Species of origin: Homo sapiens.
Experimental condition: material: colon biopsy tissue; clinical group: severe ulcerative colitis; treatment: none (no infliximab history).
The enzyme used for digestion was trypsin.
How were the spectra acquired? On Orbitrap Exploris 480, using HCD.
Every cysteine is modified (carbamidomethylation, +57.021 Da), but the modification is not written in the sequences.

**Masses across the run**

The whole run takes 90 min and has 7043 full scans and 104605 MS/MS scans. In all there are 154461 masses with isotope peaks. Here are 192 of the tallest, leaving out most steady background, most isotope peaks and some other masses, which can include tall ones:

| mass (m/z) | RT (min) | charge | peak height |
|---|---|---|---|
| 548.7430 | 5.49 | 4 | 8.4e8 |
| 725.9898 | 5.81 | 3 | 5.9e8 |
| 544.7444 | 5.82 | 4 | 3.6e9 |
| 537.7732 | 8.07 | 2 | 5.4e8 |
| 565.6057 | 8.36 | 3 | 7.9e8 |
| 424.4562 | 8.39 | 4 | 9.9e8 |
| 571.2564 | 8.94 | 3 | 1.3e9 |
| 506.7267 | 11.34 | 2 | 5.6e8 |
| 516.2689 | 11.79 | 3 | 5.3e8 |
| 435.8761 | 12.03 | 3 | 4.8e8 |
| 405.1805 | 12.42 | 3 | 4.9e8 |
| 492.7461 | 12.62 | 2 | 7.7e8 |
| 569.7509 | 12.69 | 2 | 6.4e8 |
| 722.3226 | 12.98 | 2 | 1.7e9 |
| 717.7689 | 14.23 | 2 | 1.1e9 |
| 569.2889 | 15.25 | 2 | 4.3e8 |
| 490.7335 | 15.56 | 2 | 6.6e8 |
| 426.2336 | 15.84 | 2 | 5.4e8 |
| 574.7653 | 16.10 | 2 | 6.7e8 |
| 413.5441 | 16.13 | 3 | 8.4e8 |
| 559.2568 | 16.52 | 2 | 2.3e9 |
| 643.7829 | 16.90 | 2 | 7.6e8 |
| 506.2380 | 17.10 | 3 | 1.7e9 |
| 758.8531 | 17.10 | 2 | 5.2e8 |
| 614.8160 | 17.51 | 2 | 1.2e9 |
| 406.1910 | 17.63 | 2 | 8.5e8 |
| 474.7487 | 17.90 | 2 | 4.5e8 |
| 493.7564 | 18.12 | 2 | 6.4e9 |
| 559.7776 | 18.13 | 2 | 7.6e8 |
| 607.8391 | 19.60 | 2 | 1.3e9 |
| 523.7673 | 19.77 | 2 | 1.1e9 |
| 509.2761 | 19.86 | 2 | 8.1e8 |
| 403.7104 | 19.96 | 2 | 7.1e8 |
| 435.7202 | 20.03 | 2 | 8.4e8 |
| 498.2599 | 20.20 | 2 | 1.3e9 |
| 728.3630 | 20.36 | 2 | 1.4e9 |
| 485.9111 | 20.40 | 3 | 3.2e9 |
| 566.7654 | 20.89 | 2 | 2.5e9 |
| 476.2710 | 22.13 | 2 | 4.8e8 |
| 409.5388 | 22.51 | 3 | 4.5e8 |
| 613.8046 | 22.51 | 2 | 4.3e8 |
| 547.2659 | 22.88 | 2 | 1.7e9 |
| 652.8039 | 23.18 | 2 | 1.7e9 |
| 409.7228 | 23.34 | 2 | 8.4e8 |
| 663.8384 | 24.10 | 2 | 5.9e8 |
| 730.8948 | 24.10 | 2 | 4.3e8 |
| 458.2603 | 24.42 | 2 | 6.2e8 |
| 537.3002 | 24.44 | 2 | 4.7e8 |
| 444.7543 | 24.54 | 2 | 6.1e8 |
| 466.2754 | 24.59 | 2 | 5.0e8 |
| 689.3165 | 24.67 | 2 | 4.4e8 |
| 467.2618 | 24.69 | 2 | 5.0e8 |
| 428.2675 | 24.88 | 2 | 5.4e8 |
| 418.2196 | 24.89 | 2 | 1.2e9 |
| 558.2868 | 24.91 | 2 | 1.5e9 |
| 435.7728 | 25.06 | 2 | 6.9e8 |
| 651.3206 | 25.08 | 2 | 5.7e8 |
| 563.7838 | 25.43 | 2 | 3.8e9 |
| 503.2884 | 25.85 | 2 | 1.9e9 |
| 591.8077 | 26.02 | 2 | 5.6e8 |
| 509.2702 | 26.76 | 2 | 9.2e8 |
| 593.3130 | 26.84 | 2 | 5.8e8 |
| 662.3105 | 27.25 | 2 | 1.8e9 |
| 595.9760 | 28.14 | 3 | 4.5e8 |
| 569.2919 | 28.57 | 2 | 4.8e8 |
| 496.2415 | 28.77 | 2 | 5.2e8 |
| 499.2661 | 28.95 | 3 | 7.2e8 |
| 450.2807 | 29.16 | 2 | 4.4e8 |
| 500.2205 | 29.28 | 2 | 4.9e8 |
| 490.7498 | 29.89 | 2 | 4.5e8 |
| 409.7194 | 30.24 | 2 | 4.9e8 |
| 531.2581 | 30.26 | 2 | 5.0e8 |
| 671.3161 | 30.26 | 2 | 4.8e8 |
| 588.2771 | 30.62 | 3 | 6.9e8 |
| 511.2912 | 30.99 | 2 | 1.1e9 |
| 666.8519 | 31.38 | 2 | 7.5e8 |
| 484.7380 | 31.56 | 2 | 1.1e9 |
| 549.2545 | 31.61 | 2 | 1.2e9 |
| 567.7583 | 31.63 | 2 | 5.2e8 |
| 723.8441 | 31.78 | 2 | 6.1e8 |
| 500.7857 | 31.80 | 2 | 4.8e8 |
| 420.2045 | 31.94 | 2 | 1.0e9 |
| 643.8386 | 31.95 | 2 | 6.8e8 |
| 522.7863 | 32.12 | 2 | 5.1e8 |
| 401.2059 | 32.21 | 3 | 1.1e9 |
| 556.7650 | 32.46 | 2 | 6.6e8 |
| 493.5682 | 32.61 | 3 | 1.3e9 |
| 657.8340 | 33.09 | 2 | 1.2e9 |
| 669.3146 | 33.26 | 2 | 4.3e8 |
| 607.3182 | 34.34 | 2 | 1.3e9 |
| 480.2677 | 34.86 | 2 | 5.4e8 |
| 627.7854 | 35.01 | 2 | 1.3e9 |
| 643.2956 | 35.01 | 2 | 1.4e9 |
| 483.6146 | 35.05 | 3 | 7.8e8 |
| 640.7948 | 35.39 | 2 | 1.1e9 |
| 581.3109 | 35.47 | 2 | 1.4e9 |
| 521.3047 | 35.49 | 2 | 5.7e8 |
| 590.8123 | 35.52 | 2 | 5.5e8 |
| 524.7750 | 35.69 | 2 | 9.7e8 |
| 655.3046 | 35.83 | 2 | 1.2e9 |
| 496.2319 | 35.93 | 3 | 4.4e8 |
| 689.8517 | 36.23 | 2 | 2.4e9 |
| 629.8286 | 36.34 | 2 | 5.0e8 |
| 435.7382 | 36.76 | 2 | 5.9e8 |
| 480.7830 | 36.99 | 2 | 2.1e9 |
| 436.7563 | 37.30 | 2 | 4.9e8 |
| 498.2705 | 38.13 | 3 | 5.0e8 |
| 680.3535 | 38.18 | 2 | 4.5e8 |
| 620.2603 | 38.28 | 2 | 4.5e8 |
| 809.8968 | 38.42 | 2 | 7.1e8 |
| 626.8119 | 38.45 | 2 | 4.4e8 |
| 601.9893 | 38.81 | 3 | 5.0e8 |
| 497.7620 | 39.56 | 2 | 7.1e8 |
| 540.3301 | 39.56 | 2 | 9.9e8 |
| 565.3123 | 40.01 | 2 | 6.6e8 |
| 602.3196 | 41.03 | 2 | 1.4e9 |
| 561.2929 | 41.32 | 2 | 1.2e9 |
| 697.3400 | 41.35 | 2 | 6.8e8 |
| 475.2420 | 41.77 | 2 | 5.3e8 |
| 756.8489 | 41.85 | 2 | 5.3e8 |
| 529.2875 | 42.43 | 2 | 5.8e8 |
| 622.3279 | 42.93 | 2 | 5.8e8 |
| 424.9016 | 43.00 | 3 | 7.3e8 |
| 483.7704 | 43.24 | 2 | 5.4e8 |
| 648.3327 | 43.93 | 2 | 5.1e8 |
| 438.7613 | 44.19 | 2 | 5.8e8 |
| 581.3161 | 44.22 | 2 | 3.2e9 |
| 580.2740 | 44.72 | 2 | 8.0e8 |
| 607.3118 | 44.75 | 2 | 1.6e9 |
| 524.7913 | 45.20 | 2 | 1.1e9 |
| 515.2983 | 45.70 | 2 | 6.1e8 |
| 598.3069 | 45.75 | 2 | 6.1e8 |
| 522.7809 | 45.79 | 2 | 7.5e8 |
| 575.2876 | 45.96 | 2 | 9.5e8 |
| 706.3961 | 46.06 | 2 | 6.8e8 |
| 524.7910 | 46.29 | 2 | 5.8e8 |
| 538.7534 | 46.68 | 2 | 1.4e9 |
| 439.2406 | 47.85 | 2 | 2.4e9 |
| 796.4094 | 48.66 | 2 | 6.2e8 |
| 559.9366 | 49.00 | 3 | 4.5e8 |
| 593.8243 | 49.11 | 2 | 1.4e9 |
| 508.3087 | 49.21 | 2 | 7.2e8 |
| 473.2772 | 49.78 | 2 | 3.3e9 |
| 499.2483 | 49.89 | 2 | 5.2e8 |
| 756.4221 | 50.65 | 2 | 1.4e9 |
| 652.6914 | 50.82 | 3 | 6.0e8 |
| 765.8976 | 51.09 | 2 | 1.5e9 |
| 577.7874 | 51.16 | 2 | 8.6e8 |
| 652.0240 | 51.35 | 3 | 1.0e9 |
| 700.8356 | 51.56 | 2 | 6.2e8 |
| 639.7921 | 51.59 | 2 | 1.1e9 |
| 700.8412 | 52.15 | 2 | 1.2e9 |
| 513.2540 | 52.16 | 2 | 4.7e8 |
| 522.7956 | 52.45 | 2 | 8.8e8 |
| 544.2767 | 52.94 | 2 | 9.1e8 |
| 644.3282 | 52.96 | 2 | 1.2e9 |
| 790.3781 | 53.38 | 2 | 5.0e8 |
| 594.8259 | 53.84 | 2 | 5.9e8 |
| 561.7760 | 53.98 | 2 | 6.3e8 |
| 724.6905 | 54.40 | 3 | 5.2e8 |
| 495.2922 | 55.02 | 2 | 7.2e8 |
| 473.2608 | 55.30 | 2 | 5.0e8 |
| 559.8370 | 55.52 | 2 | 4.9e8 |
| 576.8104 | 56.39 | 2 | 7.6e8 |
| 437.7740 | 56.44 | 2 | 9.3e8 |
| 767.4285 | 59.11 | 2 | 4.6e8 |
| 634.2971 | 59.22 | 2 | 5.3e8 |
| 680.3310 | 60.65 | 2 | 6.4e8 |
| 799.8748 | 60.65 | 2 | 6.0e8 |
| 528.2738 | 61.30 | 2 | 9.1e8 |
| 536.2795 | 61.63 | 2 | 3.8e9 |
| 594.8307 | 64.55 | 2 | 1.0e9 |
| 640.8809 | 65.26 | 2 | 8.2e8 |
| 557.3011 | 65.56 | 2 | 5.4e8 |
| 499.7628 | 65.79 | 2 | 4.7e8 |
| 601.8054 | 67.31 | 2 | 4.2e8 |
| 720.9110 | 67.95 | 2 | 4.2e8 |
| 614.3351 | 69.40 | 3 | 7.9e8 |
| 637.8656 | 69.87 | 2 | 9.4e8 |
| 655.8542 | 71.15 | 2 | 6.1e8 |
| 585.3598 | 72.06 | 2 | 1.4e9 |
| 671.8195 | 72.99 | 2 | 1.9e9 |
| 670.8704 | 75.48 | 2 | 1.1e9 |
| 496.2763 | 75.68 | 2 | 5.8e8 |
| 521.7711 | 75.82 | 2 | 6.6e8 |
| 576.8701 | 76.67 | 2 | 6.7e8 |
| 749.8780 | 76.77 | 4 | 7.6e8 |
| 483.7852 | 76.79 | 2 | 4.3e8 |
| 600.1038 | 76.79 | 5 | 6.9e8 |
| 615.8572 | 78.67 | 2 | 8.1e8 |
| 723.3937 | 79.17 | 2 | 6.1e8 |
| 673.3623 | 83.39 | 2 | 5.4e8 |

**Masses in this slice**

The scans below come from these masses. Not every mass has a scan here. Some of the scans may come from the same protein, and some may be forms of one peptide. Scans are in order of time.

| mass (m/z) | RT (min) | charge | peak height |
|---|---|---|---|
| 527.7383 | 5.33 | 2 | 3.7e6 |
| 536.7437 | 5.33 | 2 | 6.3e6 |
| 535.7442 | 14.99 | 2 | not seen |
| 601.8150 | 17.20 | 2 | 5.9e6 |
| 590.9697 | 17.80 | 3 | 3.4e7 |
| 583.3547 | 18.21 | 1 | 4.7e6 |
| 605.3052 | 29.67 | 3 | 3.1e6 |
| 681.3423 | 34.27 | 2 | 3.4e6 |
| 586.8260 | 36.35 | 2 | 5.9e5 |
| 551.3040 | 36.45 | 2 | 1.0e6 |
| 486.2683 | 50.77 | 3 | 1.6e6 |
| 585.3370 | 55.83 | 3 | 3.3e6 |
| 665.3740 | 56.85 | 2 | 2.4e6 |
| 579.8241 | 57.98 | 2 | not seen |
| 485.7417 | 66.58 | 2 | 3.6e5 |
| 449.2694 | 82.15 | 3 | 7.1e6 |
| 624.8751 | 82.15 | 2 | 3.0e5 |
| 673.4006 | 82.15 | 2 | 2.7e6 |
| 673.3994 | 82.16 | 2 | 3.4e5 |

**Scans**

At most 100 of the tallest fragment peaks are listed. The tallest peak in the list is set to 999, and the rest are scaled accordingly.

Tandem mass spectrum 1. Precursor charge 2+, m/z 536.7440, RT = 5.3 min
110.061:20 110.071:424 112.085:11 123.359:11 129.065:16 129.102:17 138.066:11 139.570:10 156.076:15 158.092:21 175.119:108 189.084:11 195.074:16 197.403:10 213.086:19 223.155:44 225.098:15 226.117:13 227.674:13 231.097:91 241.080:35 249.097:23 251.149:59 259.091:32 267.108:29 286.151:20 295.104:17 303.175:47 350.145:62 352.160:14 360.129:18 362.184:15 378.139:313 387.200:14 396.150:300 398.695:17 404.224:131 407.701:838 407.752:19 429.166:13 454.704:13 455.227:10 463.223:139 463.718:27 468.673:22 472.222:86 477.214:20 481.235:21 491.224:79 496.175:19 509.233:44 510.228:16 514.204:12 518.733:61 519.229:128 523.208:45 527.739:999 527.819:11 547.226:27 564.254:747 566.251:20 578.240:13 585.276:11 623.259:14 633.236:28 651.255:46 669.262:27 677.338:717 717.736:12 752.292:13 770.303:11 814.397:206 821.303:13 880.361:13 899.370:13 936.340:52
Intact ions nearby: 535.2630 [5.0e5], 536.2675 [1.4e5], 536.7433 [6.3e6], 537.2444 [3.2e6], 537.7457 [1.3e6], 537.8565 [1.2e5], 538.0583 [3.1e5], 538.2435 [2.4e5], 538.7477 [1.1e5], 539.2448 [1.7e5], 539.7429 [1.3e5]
Fragment matches: 110.071 -> Imm-H, 112.085 -> Imm-R-17, 158.092 -> y1-17, 175.119 -> y1, 223.155 -> int HL-28, 231.097 -> a2, 241.080 -> b2-18, 249.097 -> int EH-18, 251.149 -> int HL, 259.091 -> b2, 267.108 -> int EH, 286.151 -> y2-17, 303.175 -> y2, 378.139 -> b3-18, 387.200 -> y3-17, 396.150 -> b3, 398.695 -> y6-18(2+), 404.224 -> y3, 407.701 -> y6(2+), 472.222 -> y7(2+), 481.235 -> a4, 491.224 -> b4-18, 509.233 -> b4, 527.739 -> parent-18(2+), 547.226 -> y4-17, 564.254 -> y4, 651.255 -> b5-18, 669.262 -> b5, 677.338 -> y5, 814.397 -> y6, 880.361 -> b7-18
Proposed sequence: EEHLCTQR
Confidence: 99%
Next best: nothing close

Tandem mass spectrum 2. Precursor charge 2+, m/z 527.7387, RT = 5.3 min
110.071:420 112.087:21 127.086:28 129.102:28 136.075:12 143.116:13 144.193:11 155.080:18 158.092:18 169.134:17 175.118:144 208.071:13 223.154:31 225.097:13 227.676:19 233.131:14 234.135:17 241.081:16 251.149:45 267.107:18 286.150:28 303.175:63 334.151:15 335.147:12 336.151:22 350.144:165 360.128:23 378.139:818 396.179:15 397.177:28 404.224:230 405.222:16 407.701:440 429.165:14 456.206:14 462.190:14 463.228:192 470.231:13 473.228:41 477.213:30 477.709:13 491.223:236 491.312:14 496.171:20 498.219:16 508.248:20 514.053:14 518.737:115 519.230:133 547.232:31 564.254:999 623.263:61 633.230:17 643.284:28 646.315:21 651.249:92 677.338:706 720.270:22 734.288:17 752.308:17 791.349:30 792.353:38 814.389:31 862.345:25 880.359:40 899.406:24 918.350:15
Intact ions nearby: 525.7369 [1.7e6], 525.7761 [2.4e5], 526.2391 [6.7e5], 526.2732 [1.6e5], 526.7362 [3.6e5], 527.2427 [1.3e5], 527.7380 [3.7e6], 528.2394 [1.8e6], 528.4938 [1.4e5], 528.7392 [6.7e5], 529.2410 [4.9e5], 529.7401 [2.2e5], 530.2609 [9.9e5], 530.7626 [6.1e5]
Compared with scan 1, this peptide measures about 18.01 Da lighter. The peaks in common include that scan's y1, y2, y3, y4, y5, y6 and y6(2+). Shifted by that mass: scan 1's b2 to 241.081, b3 to 378.139, b4 to 491.223, b5 to 651.249.
Fragment matches: 110.071 -> Imm-H, 112.087 -> Imm-R-17, 158.092 -> y1-17, 175.118 -> y1, 223.154 -> int HL-28, 241.081 -> b2, 251.149 -> int HL, 267.107 -> int EH, 286.150 -> y2-17, 303.175 -> y2, 350.144 -> a3, 360.128 -> b3-18, 378.139 -> b3, 404.224 -> y3, 407.701 -> y6(2+), 463.228 -> a4, 491.223 -> b4, 518.737 -> parent-18(2+), 519.230 -> parent-17(2+), 547.232 -> y4-17, 564.254 -> y4, 651.249 -> b5, 677.338 -> y5, 734.288 -> b6-18, 814.389 -> y6, 862.345 -> b7-18, 880.359 -> b7
Proposed sequence: (-18.01)-EEHLCTQR
Confidence: 75%
Next best: none of these (25%)

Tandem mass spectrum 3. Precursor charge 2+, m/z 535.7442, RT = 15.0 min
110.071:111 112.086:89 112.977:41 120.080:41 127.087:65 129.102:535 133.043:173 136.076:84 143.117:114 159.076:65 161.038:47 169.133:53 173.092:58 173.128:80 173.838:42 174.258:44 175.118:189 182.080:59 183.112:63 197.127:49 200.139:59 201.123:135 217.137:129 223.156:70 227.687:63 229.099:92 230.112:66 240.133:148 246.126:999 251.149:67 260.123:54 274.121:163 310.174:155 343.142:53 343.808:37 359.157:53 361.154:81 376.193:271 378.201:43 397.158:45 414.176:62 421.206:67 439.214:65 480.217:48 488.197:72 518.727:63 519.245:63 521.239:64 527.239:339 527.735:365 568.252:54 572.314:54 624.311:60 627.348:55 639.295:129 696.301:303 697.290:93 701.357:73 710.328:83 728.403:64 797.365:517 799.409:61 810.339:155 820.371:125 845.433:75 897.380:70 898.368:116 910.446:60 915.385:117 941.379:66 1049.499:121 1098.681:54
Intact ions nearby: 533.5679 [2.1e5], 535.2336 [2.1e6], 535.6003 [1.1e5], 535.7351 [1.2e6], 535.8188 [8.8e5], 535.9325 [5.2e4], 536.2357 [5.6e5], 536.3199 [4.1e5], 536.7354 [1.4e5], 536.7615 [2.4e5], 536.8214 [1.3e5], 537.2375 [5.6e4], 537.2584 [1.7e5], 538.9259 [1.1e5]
Fragment matches: 133.043 -> a1, 136.076 -> Imm-Y, 182.080 -> y1, 230.112 -> int SAA, 246.126 -> a2, 274.121 -> b2, 310.174 -> y2, 343.142 -> b3-18, 359.157 -> int SAAE, 361.154 -> b3, 414.176 -> b4-18, 421.206 -> y3-18, 439.214 -> y3, 527.239 -> parent-17(2+), 527.735 -> parent-17(2+) 13C, 568.252 -> y4, 639.295 -> y5, 710.328 -> y6, 797.365 -> y7, 910.446 -> y8
Proposed sequence: CLSAAEEKY
Confidence: 99%
Next best: nothing close

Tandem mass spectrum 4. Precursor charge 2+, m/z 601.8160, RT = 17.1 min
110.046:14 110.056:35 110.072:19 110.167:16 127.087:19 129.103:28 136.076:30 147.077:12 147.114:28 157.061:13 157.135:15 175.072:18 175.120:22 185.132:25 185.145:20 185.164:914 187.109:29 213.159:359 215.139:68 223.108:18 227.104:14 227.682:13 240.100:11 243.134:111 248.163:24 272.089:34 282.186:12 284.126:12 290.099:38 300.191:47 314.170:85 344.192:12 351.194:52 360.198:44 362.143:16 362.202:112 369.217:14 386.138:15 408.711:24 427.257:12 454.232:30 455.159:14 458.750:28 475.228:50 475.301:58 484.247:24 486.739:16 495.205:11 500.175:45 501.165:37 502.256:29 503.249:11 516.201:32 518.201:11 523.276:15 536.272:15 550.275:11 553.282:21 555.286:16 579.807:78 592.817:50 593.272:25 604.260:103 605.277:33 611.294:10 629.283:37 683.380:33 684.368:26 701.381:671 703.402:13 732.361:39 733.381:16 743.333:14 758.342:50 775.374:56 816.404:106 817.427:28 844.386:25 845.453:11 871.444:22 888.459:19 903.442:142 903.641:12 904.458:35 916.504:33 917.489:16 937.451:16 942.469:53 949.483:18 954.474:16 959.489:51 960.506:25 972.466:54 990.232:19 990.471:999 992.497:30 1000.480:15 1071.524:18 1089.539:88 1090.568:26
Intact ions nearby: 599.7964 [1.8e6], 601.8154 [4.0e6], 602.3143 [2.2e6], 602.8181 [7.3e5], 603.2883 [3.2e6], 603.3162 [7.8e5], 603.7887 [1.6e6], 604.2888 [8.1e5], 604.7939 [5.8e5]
Fragment matches: 129.103 -> y1-18, 147.077 -> int SS-28, 147.114 -> y1, 157.061 -> int SS-18, 175.072 -> int SS, 185.164 -> a2, 187.109 -> int VS, 213.159 -> b2, 215.139 -> int EI-28, 227.104 -> int PE, 243.134 -> int EI, 248.163 -> y2, 272.089 -> int SSD-18, 290.099 -> int SSD, 300.191 -> b3, 344.192 -> y3-18, 351.194 -> y6(2+), 362.202 -> y3, 408.711 -> y7(2+), 486.739 -> y9-18(2+), 536.272 -> y10-18(2+), 701.381 -> y6, 816.404 -> y7, 903.442 -> y8, 972.466 -> y9-18, 990.471 -> y9, 1071.524 -> y10-18, 1089.539 -> y10
Proposed sequence: LVSSDPEINTK
Confidence: 99%
Next best: nothing close

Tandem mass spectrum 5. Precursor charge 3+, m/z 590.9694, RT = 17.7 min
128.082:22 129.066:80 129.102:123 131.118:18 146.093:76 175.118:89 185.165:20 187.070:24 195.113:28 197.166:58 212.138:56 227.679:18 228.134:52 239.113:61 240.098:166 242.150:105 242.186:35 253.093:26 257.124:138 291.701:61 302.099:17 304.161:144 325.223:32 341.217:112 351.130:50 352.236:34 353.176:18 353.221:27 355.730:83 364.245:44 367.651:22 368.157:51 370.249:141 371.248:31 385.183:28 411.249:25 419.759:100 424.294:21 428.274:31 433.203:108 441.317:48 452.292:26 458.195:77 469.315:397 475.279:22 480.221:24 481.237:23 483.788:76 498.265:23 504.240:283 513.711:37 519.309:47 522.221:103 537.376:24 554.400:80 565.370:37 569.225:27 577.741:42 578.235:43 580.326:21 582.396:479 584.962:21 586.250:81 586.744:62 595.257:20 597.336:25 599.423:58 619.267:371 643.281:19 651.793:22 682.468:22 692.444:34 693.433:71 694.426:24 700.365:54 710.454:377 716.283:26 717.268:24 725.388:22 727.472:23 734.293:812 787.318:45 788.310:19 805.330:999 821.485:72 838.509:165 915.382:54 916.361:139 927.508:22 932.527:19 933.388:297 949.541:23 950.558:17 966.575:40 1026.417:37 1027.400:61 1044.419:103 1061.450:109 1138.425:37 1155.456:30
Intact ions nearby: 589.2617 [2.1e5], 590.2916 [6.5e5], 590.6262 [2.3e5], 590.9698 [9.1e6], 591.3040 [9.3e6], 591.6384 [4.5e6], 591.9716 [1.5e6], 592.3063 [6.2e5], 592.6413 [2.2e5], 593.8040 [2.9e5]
Fragment matches: 175.118 -> y1, 187.070 -> int AD, 228.134 -> int QV, 242.150 -> int IQ, 242.186 -> b2, 257.124 -> int QQ, 291.701 -> b5(2+), 302.099 -> int ADD, 304.161 -> y2, 341.217 -> int IQV, 352.236 -> b3-18, 353.221 -> b3-17, 355.730 -> b6(2+), 367.651 -> y6(2+), 385.183 -> int QQQ, 411.249 -> b7-17(2+), 419.759 -> b7(2+), 433.203 -> y3, 441.317 -> a4, 458.195 -> y8-18(2+), 469.315 -> b4, 475.279 -> b8-17(2+), 483.788 -> b8(2+), 498.265 -> int LQQQ, 504.240 -> y4, 519.309 -> b9(2+), 522.221 -> y9-18(2+), 554.400 -> a5, 565.370 -> b5-17, 582.396 -> b5, 584.962 -> parent-18(3+), 586.250 -> y10-18(2+), 586.744 -> y10-17(2+), 595.257 -> y10(2+), 619.267 -> y5, 643.281 -> y11-17(2+), 651.793 -> y11(2+), 692.444 -> b6-18, 693.433 -> b6-17, 710.454 -> b6, 716.283 -> y6-18, 717.268 -> y6-17, 734.293 -> y6, 787.318 -> y7-18, 788.310 -> y7-17, 805.330 -> y7, 821.485 -> b7-17, 838.509 -> b7, 915.382 -> y8-18, 916.361 -> y8-17, 933.388 -> y8, 949.541 -> b8-17, 966.575 -> b8, 1044.419 -> y9-17, 1061.450 -> y9
Proposed sequence: KIQVLQQQADDAEER
Confidence: 99%
Next best: nothing close

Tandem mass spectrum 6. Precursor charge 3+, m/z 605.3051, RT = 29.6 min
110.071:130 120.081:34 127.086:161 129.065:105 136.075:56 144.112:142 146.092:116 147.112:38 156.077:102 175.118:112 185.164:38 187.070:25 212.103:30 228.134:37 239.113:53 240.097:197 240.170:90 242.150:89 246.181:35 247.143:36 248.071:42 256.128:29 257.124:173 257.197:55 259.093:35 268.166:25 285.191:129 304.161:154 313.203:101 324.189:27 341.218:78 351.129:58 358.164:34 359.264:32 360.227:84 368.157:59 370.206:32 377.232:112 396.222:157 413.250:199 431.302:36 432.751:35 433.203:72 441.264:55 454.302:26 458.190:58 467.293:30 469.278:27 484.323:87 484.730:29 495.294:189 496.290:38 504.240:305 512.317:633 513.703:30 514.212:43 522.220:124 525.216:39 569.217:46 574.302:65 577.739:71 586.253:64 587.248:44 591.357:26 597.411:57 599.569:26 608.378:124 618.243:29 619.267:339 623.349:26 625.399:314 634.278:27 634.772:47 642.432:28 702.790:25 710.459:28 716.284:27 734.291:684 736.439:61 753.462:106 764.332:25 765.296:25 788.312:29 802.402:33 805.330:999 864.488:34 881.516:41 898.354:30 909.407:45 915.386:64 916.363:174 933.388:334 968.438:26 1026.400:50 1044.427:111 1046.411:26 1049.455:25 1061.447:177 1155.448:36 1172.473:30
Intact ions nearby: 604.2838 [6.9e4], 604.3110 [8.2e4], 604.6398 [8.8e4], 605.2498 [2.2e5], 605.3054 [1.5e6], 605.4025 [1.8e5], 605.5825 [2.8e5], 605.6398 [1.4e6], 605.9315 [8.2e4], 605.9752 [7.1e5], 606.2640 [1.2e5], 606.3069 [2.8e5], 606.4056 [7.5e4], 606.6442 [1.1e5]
Fragment matches: 144.112 -> a1, 175.118 -> y1, 187.070 -> int AD, 228.134 -> int QV, 242.150 -> int IQ, 257.124 -> int QQ, 257.197 -> a2, 259.093 -> int EE, 268.166 -> b2-17, 285.191 -> b2, 304.161 -> y2, 313.203 -> b5(2+), 341.218 -> int IQV, 370.206 -> int LQQ, 377.232 -> b6(2+), 396.222 -> b3-17, 413.250 -> b3, 432.751 -> b7-17(2+), 433.203 -> y3, 441.264 -> b7(2+), 454.302 -> int IQVL, 458.190 -> y8-18(2+), 469.278 -> int QVLQ, 484.323 -> a4, 495.294 -> b4-17, 496.290 -> b8-18(2+), 504.240 -> y4, 512.317 -> b4, 522.220 -> y9-18(2+), 586.253 -> y10-18(2+), 608.378 -> b5-17, 619.267 -> y5, 625.399 -> b5, 716.284 -> y6-18, 734.291 -> y6, 736.439 -> b6-17, 753.462 -> b6, 805.330 -> y7, 864.488 -> b7-17, 881.516 -> b7, 915.386 -> y8-18, 916.363 -> y8-17, 933.388 -> y8, 1044.427 -> y9-17, 1061.447 -> y9, 1172.473 -> y10-17
Proposed sequence: K(+43.01)IQVLQQQADDAEER
Confidence: 45%
Next best: (+43.01)-KIQVLQQQADDAEER (45%)

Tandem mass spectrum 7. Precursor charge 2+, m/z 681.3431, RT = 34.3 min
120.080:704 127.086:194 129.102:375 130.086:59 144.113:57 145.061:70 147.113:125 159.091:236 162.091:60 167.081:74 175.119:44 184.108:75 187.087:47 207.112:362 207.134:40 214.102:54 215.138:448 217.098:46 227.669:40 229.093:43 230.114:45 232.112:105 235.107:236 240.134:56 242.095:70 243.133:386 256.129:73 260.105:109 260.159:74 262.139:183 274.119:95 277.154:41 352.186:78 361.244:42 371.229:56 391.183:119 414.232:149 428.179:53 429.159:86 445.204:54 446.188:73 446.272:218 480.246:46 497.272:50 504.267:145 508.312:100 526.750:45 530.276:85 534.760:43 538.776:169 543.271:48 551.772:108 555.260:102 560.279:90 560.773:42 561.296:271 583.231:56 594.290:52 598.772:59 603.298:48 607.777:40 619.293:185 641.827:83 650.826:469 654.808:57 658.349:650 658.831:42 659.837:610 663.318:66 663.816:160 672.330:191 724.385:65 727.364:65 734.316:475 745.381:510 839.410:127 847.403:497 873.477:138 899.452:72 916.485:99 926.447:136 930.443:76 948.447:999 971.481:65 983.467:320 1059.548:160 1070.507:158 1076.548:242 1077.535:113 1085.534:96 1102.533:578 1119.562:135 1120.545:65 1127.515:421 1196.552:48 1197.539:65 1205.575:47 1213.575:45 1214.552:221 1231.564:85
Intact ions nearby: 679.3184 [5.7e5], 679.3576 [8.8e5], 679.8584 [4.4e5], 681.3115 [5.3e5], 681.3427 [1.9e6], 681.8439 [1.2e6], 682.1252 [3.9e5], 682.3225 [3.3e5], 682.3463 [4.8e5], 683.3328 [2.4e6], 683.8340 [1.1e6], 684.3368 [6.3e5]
Fragment matches: 129.102 -> y1-18, 130.086 -> y1-17, 147.113 -> y1, 215.138 -> a2, 243.133 -> b2, 262.139 -> y2, 391.183 -> y3, 414.232 -> b3, 497.272 -> b4-18, 504.267 -> y4, 551.772 -> y9-17(2+), 560.279 -> y9(2+), 619.293 -> y5, 672.330 -> parent-18(2+), 734.316 -> y6, 847.403 -> y7, 930.443 -> y8-18, 948.447 -> y8, 1102.533 -> y9-17, 1119.562 -> y9, 1231.564 -> y10-17
Proposed sequence: LEK(+43.01)TIDDLEDK
Confidence: 90%
Next best: nothing close

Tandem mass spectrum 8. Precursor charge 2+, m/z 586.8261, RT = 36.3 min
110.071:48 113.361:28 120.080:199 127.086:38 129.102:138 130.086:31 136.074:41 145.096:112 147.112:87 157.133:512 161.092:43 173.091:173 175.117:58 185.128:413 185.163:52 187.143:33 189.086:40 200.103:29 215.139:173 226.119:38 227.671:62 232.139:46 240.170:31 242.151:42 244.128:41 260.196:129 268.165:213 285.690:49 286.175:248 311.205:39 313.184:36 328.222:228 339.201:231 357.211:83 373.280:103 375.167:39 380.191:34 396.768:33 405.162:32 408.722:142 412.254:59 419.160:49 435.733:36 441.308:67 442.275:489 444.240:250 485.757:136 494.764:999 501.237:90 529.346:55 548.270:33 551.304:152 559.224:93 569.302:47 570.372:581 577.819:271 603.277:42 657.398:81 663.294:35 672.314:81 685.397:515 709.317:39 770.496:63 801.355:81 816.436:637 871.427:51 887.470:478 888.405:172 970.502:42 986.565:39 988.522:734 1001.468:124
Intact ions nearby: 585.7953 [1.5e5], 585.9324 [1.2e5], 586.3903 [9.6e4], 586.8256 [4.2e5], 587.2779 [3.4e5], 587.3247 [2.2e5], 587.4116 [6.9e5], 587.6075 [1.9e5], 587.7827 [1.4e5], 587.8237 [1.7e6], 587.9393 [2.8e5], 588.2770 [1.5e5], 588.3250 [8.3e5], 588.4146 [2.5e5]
Fragment matches: 145.096 -> int TA-28, 157.133 -> a2, 173.091 -> int TA, 175.117 -> y1, 185.128 -> b2, 187.143 -> int LT-28, 215.139 -> int LT, 232.139 -> y2, 244.128 -> int DK, 268.165 -> b3-18, 285.690 -> y5(2+), 286.175 -> b3, 339.201 -> b4-18, 357.211 -> b4, 375.167 -> int MDK, 408.722 -> y7(2+), 419.160 -> int TAMD, 442.275 -> y4, 444.240 -> y8(2+), 485.757 -> y9-18(2+), 494.764 -> y9(2+), 551.304 -> y10(2+), 570.372 -> y5, 577.819 -> parent-18(2+), 603.277 -> b6, 685.397 -> y6, 816.436 -> y7, 887.470 -> y8, 970.502 -> y9-18, 988.522 -> y9
Proposed sequence: ALTAMDKPLGR
Confidence: 99%
Next best: nothing close

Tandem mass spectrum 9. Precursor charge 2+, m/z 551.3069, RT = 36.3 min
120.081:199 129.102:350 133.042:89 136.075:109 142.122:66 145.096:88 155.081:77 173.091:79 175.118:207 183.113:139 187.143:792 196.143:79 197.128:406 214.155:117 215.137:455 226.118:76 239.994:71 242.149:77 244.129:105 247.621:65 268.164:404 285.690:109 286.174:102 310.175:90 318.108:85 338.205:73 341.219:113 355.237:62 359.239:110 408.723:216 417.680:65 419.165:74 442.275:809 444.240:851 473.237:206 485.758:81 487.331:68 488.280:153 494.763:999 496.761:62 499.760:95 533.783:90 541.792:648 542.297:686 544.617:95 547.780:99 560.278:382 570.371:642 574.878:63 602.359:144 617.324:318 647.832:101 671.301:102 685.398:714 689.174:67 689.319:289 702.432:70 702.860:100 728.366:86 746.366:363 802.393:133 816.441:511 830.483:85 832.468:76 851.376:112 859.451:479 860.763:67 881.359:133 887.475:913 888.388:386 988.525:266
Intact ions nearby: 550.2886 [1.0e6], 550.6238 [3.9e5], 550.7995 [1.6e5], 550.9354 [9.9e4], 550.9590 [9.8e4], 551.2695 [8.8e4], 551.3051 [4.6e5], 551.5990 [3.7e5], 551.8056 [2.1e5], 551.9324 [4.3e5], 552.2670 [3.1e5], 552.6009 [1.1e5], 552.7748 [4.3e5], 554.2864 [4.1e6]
Relative to scan 8, this peptide measures about 71.04 Da lighter. Shared peaks include that scan's y5(2+), y6, y7, y7(2+), y8, y8(2+), y9 and y9(2+). Moved by the same mass: scan 8's b3 to 215.137 (b2 here), b4 to 286.174 (b3 here).
Fragment matches: 145.096 -> int TA-28, 155.081 -> int TA-18, 173.091 -> int TA, 175.118 -> y1, 187.143 -> a2, 197.128 -> b2-18, 215.137 -> b2, 244.129 -> int DK, 268.164 -> b3-18, 285.690 -> y5(2+), 286.174 -> b3, 318.108 -> int AMD, 408.723 -> y7(2+), 442.275 -> y4, 444.240 -> y8(2+), 485.758 -> y9-18(2+), 494.763 -> y9(2+), 542.297 -> parent-18(2+), 570.371 -> y5, 685.398 -> y6, 816.441 -> y7, 887.475 -> y8, 988.525 -> y9
Proposed sequence: LTAMDKPLGR
Confidence: 99%
Next best: nothing close

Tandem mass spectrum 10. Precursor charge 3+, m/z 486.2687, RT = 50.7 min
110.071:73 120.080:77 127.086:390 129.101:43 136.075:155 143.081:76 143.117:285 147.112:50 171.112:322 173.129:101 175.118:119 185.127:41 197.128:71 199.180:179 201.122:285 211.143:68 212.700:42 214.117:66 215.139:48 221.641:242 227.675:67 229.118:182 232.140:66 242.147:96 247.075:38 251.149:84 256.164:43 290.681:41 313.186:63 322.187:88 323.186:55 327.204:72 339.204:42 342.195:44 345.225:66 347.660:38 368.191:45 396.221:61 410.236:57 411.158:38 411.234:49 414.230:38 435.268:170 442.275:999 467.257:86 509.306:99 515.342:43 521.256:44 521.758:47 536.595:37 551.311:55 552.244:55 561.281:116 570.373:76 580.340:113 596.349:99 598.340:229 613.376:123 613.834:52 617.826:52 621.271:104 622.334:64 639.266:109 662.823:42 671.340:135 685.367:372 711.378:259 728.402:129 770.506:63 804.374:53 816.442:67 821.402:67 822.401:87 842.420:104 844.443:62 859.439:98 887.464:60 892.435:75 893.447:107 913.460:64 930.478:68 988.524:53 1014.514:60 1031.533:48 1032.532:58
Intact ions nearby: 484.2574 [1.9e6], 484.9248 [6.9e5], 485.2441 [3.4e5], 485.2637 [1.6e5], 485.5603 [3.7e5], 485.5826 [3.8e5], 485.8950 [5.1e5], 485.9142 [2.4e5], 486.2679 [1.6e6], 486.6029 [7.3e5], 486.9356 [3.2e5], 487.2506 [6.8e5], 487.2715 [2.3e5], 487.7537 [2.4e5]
Compared with scan 8, the neutral mass is about 284.15 Da heavier. Shared peaks include that scan's y1, y2 and y4.
Fragment matches: 143.117 -> a2, 171.112 -> b2, 175.118 -> y1, 214.117 -> int AAA, 221.641 -> y4(2+), 232.140 -> y2, 242.147 -> b3, 256.164 -> int AAL, 313.186 -> b4, 327.204 -> int AAAL, 345.225 -> y3, 442.275 -> y4, 509.306 -> b6-18, 580.340 -> b7-18, 596.349 -> y5-17, 613.376 -> y5, 711.378 -> b8-18, 728.402 -> y6, 842.420 -> y7-17, 859.439 -> y7, 913.460 -> y8-17, 930.478 -> y8, 1031.533 -> y9, 1032.532 -> y9 13C
Proposed sequence: VAAALTAMDK(+43.01)PLGR
Confidence: 90%
Next best: nothing close

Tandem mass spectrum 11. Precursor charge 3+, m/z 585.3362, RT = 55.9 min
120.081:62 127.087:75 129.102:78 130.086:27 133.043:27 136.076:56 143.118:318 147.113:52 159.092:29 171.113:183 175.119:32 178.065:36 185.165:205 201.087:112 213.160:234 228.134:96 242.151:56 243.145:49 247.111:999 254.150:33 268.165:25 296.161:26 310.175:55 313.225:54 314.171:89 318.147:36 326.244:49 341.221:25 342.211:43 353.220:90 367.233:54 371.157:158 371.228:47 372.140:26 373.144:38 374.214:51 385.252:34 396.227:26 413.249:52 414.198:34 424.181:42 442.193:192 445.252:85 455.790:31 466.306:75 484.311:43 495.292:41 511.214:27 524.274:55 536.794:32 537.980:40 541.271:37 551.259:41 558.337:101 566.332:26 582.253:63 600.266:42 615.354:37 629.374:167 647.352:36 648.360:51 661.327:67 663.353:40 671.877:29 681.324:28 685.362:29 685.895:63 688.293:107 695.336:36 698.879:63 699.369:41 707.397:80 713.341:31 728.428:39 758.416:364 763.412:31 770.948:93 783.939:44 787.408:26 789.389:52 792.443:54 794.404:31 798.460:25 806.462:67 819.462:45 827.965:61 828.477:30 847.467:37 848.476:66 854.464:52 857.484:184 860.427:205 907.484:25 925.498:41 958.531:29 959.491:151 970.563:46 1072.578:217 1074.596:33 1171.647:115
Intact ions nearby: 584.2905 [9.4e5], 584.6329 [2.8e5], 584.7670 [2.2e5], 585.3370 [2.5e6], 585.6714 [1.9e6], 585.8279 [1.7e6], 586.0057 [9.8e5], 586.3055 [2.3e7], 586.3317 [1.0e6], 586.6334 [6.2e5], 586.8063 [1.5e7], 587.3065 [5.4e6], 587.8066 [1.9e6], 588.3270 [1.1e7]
Fragment matches: 129.102 -> y1-18, 130.086 -> y1-17, 136.076 -> Imm-Y, 143.118 -> a2, 147.113 -> y1, 171.113 -> b2, 228.134 -> b3, 242.151 -> int AGI, 310.175 -> y2, 313.225 -> a4, 341.221 -> b4, 342.211 -> int AK(+43.01)V, 413.249 -> int GIAK(+43.01), 524.274 -> y4, 536.794 -> y9(2+), 566.332 -> b6-17, 661.327 -> y5, 671.877 -> y11(2+), 698.879 -> y12-17(2+), 707.397 -> y12(2+), 783.939 -> y14-17(2+), 789.389 -> y6, 792.443 -> y14(2+), 819.462 -> y15-17(2+), 827.965 -> y15(2+), 860.427 -> y7, 959.491 -> y8, 1072.578 -> y9, 1171.647 -> y10
Proposed sequence: VAGIAK(+43.01)VLVAQHDVYK
Confidence: 90%
Next best: nothing close

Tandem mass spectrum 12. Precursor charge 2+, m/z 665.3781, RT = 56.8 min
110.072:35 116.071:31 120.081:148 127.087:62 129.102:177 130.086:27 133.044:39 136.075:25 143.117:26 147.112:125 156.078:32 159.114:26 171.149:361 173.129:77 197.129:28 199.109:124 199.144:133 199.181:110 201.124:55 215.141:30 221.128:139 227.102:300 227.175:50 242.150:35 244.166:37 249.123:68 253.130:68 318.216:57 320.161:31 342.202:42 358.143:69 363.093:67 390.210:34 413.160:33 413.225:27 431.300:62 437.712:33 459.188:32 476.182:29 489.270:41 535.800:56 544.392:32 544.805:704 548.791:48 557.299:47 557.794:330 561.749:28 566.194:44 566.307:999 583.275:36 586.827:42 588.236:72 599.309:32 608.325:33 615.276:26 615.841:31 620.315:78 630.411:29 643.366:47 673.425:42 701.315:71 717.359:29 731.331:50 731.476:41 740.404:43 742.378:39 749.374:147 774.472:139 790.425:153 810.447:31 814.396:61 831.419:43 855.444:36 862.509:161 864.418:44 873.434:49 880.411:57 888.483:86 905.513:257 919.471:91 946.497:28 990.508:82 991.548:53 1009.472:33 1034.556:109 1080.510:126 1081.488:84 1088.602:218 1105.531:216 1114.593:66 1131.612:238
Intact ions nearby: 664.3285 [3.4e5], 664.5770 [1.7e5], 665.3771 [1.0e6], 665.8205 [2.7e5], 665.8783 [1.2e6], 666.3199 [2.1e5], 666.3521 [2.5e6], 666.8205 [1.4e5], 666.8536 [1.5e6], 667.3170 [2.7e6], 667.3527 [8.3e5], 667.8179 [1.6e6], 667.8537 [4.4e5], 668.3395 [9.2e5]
Fragment matches: 129.102 -> y1-18, 130.086 -> y1-17, 147.112 -> y1, 171.149 -> a2, 199.144 -> b2, 318.216 -> y2, 358.143 -> int PEM, 431.300 -> y3, 459.188 -> int PEMT, 557.299 -> y9-18(2+), 557.794 -> y9-17(2+), 566.307 -> y9(2+), 588.236 -> int PEMTE, 615.841 -> y10(2+), 673.425 -> y5, 701.315 -> int PEMTEI, 774.472 -> y6, 888.483 -> y7-17, 905.513 -> y7, 1034.556 -> y8, 1114.593 -> y9-17, 1131.612 -> y9
Proposed sequence: VVPEMTEILK(+43.01)K
Confidence: 90%
Next best: nothing close

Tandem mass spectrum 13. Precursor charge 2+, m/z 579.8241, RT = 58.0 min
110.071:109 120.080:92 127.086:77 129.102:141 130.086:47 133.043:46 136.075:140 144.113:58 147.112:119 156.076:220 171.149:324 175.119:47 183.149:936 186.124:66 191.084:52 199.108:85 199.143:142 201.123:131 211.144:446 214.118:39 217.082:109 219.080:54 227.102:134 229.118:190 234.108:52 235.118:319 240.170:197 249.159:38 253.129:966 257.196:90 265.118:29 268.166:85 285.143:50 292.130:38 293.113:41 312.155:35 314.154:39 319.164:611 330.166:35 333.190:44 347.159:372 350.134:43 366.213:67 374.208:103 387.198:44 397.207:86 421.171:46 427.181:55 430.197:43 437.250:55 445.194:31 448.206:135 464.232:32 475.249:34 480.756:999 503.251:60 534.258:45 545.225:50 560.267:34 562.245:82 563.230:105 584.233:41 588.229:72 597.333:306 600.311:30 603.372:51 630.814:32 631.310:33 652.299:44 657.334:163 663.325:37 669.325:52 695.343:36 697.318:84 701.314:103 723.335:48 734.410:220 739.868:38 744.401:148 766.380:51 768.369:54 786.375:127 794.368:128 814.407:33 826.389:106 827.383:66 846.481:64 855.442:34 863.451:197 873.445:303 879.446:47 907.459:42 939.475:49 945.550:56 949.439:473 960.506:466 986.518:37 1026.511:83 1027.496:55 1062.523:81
Compared with scan 12, this peptide measures about 171.11 Da lighter. Shared peaks include scan 12's b2 and y1. Moved by the same mass, divided by the ion's charge: scan 12's y6 to 603.372 (y5 here), y7 to 734.410 (y6 here), y8 to 863.451 (y7 here), y9 to 960.506 (y8 here), y9(2+) to 480.756 (y8(2+) here).
Fragment matches: 129.102 -> y1-18, 130.086 -> y1-17, 147.112 -> y1, 171.149 -> a2, 199.143 -> b2, 480.756 -> y8(2+), 588.229 -> int PEMTE, 603.372 -> y5, 701.314 -> int PEMTEI, 734.410 -> y6, 786.375 -> b7, 863.451 -> y7, 960.506 -> y8
Proposed sequence: VVPEMTEILK
Confidence: 99%
Next best: nothing close
Apparently also in the isolation window: MSIYQAMWK [z=2] - 219.080 -> b2, 333.190 -> y2, 464.232 -> y3, 663.325 -> y5, 826.389 -> y6, 939.475 -> y7, 1026.511 -> y8

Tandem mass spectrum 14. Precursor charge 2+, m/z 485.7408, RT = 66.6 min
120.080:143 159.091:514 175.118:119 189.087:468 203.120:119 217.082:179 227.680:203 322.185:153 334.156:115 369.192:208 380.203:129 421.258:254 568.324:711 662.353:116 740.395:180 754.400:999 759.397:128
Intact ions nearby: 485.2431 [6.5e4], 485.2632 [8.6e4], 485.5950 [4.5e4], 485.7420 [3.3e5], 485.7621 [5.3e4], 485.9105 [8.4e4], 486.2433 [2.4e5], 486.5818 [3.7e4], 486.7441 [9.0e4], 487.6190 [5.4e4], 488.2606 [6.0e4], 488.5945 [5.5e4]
Fragment matches: 120.080 -> Imm-F, 159.091 -> Imm-W, 175.118 -> y1, 189.087 -> a2, 217.082 -> b2, 322.185 -> y2, 334.156 -> int WF, 369.192 -> y5-17(2+), 421.258 -> y3, 568.324 -> y4, 754.400 -> y5
Proposed sequence: SEWFVFR
Confidence: 99%
Next best: nothing close

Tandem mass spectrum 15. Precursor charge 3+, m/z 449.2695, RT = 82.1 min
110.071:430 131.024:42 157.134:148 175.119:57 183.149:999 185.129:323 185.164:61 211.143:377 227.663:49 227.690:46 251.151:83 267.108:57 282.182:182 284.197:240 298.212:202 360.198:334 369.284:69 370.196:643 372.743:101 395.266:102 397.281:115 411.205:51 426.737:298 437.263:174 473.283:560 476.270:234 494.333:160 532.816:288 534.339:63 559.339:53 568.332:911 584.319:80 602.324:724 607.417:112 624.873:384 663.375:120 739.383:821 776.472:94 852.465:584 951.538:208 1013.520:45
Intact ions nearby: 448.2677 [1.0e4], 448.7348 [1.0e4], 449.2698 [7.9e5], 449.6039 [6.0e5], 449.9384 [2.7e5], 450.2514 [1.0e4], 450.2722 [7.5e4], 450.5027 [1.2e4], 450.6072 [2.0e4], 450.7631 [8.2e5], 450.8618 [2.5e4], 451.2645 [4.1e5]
Fragment matches: 110.071 -> Imm-H, 157.134 -> int LA-28, 175.119 -> y1, 183.149 -> a2, 185.129 -> int LA, 211.143 -> b2, 251.151 -> int LH, 267.108 -> int HE, 282.182 -> b3, 284.197 -> int ALV, 298.212 -> int LAL, 360.198 -> y4, 370.196 -> y7(2+), 372.743 -> b7(2+), 395.266 -> b4, 397.281 -> int LALV, 426.737 -> y8(2+), 437.263 -> b8(2+), 473.283 -> y5, 476.270 -> y9(2+), 494.333 -> b5, 532.816 -> y10(2+), 568.332 -> y11(2+), 584.319 -> y6-18, 602.324 -> y6, 607.417 -> b6, 624.873 -> y12(2+), 739.383 -> y7, 852.465 -> y8, 951.538 -> y9
Proposed sequence: PLALVLHELGAGR
Confidence: 99%
Next best: nothing close

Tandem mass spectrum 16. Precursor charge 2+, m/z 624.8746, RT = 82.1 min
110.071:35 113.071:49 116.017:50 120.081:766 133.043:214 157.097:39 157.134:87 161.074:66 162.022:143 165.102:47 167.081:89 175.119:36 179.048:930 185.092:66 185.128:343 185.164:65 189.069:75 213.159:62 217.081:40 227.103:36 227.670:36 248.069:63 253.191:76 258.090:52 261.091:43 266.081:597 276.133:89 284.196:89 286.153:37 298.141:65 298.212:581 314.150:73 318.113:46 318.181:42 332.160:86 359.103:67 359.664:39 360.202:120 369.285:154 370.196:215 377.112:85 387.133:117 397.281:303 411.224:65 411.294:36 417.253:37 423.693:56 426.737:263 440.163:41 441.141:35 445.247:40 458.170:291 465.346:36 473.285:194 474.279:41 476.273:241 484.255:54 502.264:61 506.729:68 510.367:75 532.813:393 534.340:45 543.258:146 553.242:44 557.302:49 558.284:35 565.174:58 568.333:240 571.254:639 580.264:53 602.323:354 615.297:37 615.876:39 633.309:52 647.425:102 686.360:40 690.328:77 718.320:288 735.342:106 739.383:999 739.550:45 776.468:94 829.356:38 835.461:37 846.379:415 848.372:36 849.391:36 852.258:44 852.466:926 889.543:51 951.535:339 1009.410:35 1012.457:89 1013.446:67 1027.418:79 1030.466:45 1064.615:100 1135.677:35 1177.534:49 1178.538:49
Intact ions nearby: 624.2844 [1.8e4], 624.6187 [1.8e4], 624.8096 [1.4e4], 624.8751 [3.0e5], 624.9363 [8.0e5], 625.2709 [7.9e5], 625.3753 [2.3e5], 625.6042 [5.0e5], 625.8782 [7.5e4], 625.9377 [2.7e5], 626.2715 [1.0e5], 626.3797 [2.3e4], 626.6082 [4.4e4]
Against scan 15, the neutral mass is about 97.05 Da lighter. The two peak together, so the shorter may have broken off the longer in the ion source. The peaks in common include scan 15's y7, y7(2+), y8, y8(2+), y9, y9(2+), y10(2+) and y11(2+). Shifted by that mass: that scan's b3 to 185.128 (b2 here), b4 to 298.212 (b3 here), b5 to 397.281 (b4 here), b6 to 510.367 (b5 here).
Fragment matches: 110.071 -> Imm-H, 157.134 -> a2, 175.119 -> y1, 185.128 -> b2, 185.164 -> int LV-28, 213.159 -> int LV, 284.196 -> int ALV, 286.153 -> y3-17, 298.212 -> b3, 360.202 -> y4, 369.285 -> a4, 370.196 -> y7(2+), 397.281 -> b4, 426.737 -> y8(2+), 473.285 -> y5, 476.273 -> y9(2+), 510.367 -> b5, 532.813 -> y10(2+), 568.333 -> y11(2+), 602.323 -> y6, 615.876 -> parent-18(2+), 647.425 -> b6, 739.383 -> y7, 776.468 -> b7, 852.466 -> y8, 889.543 -> b8, 951.535 -> y9, 1064.615 -> y10
Proposed sequence: LALVLHELGAGR
Confidence: 99%
Next best: nothing close

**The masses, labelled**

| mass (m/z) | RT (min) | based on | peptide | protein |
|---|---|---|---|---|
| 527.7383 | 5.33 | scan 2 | (-18.01)-EEHLCTQR (uncertain) | TPM3, if the peptide is right |
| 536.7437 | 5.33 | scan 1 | EEHLCTQR | TPM3 |
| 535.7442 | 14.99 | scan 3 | CLSAAEEKY | TPM3 (or a close relative) |
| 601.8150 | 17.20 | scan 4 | LVSSDPEINTK | NUDC |
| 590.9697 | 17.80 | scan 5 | KIQVLQQQADDAEER | TPM3 (or a close relative) |
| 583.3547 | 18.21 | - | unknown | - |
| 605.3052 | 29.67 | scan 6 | K(+43.01)IQVLQQQADDAEER (site uncertain) | TPM3 (or a close relative) |
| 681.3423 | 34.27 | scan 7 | LEK(+43.01)TIDDLEDK | TPM3 |
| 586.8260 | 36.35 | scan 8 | ALTAMDKPLGR | TYMP |
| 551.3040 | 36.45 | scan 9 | LTAMDKPLGR | TYMP |
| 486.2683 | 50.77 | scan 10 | VAAALTAMDK(+43.01)PLGR | TYMP |
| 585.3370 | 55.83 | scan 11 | VAGIAK(+43.01)VLVAQHDVYK | ETFA |
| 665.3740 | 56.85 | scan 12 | VVPEMTEILK(+43.01)K | ETFA |
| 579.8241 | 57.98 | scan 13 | VVPEMTEILK | ETFA |
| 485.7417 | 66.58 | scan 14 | SEWFVFR | SGK3 |
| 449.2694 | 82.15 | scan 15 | PLALVLHELGAGR | TYMP |
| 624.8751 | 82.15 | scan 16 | LALVLHELGAGR | TYMP |
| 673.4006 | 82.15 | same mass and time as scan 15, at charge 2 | PLALVLHELGAGR | TYMP |
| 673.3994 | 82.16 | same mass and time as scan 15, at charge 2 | PLALVLHELGAGR | TYMP |

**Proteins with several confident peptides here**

- Scans 1, 3, 5, 6 and 7: 4 peptides of Isoform 2 of Tropomyosin alpha-3 chain (TPM3, P06753-2). These scans cover residues 13-27, 170-178, 213-223 and 229-236 of its 248 residues. 2 of the peptides could also come from a close relative. Scan 2 may belong here too.
- Scans 8, 9, 10, 15 and 16: 5 peptides of Thymidine phosphorylase (TYMP, P19971). These scans cover residues 266-279 and 396-408 of its 482 residues.
- Scans 11, 12 and 13: 3 peptides of Electron transfer flavoprotein subunit alpha, mitochondrial (ETFA, P13804). These scans cover residues 70-85 and 322-332 of its 333 residues.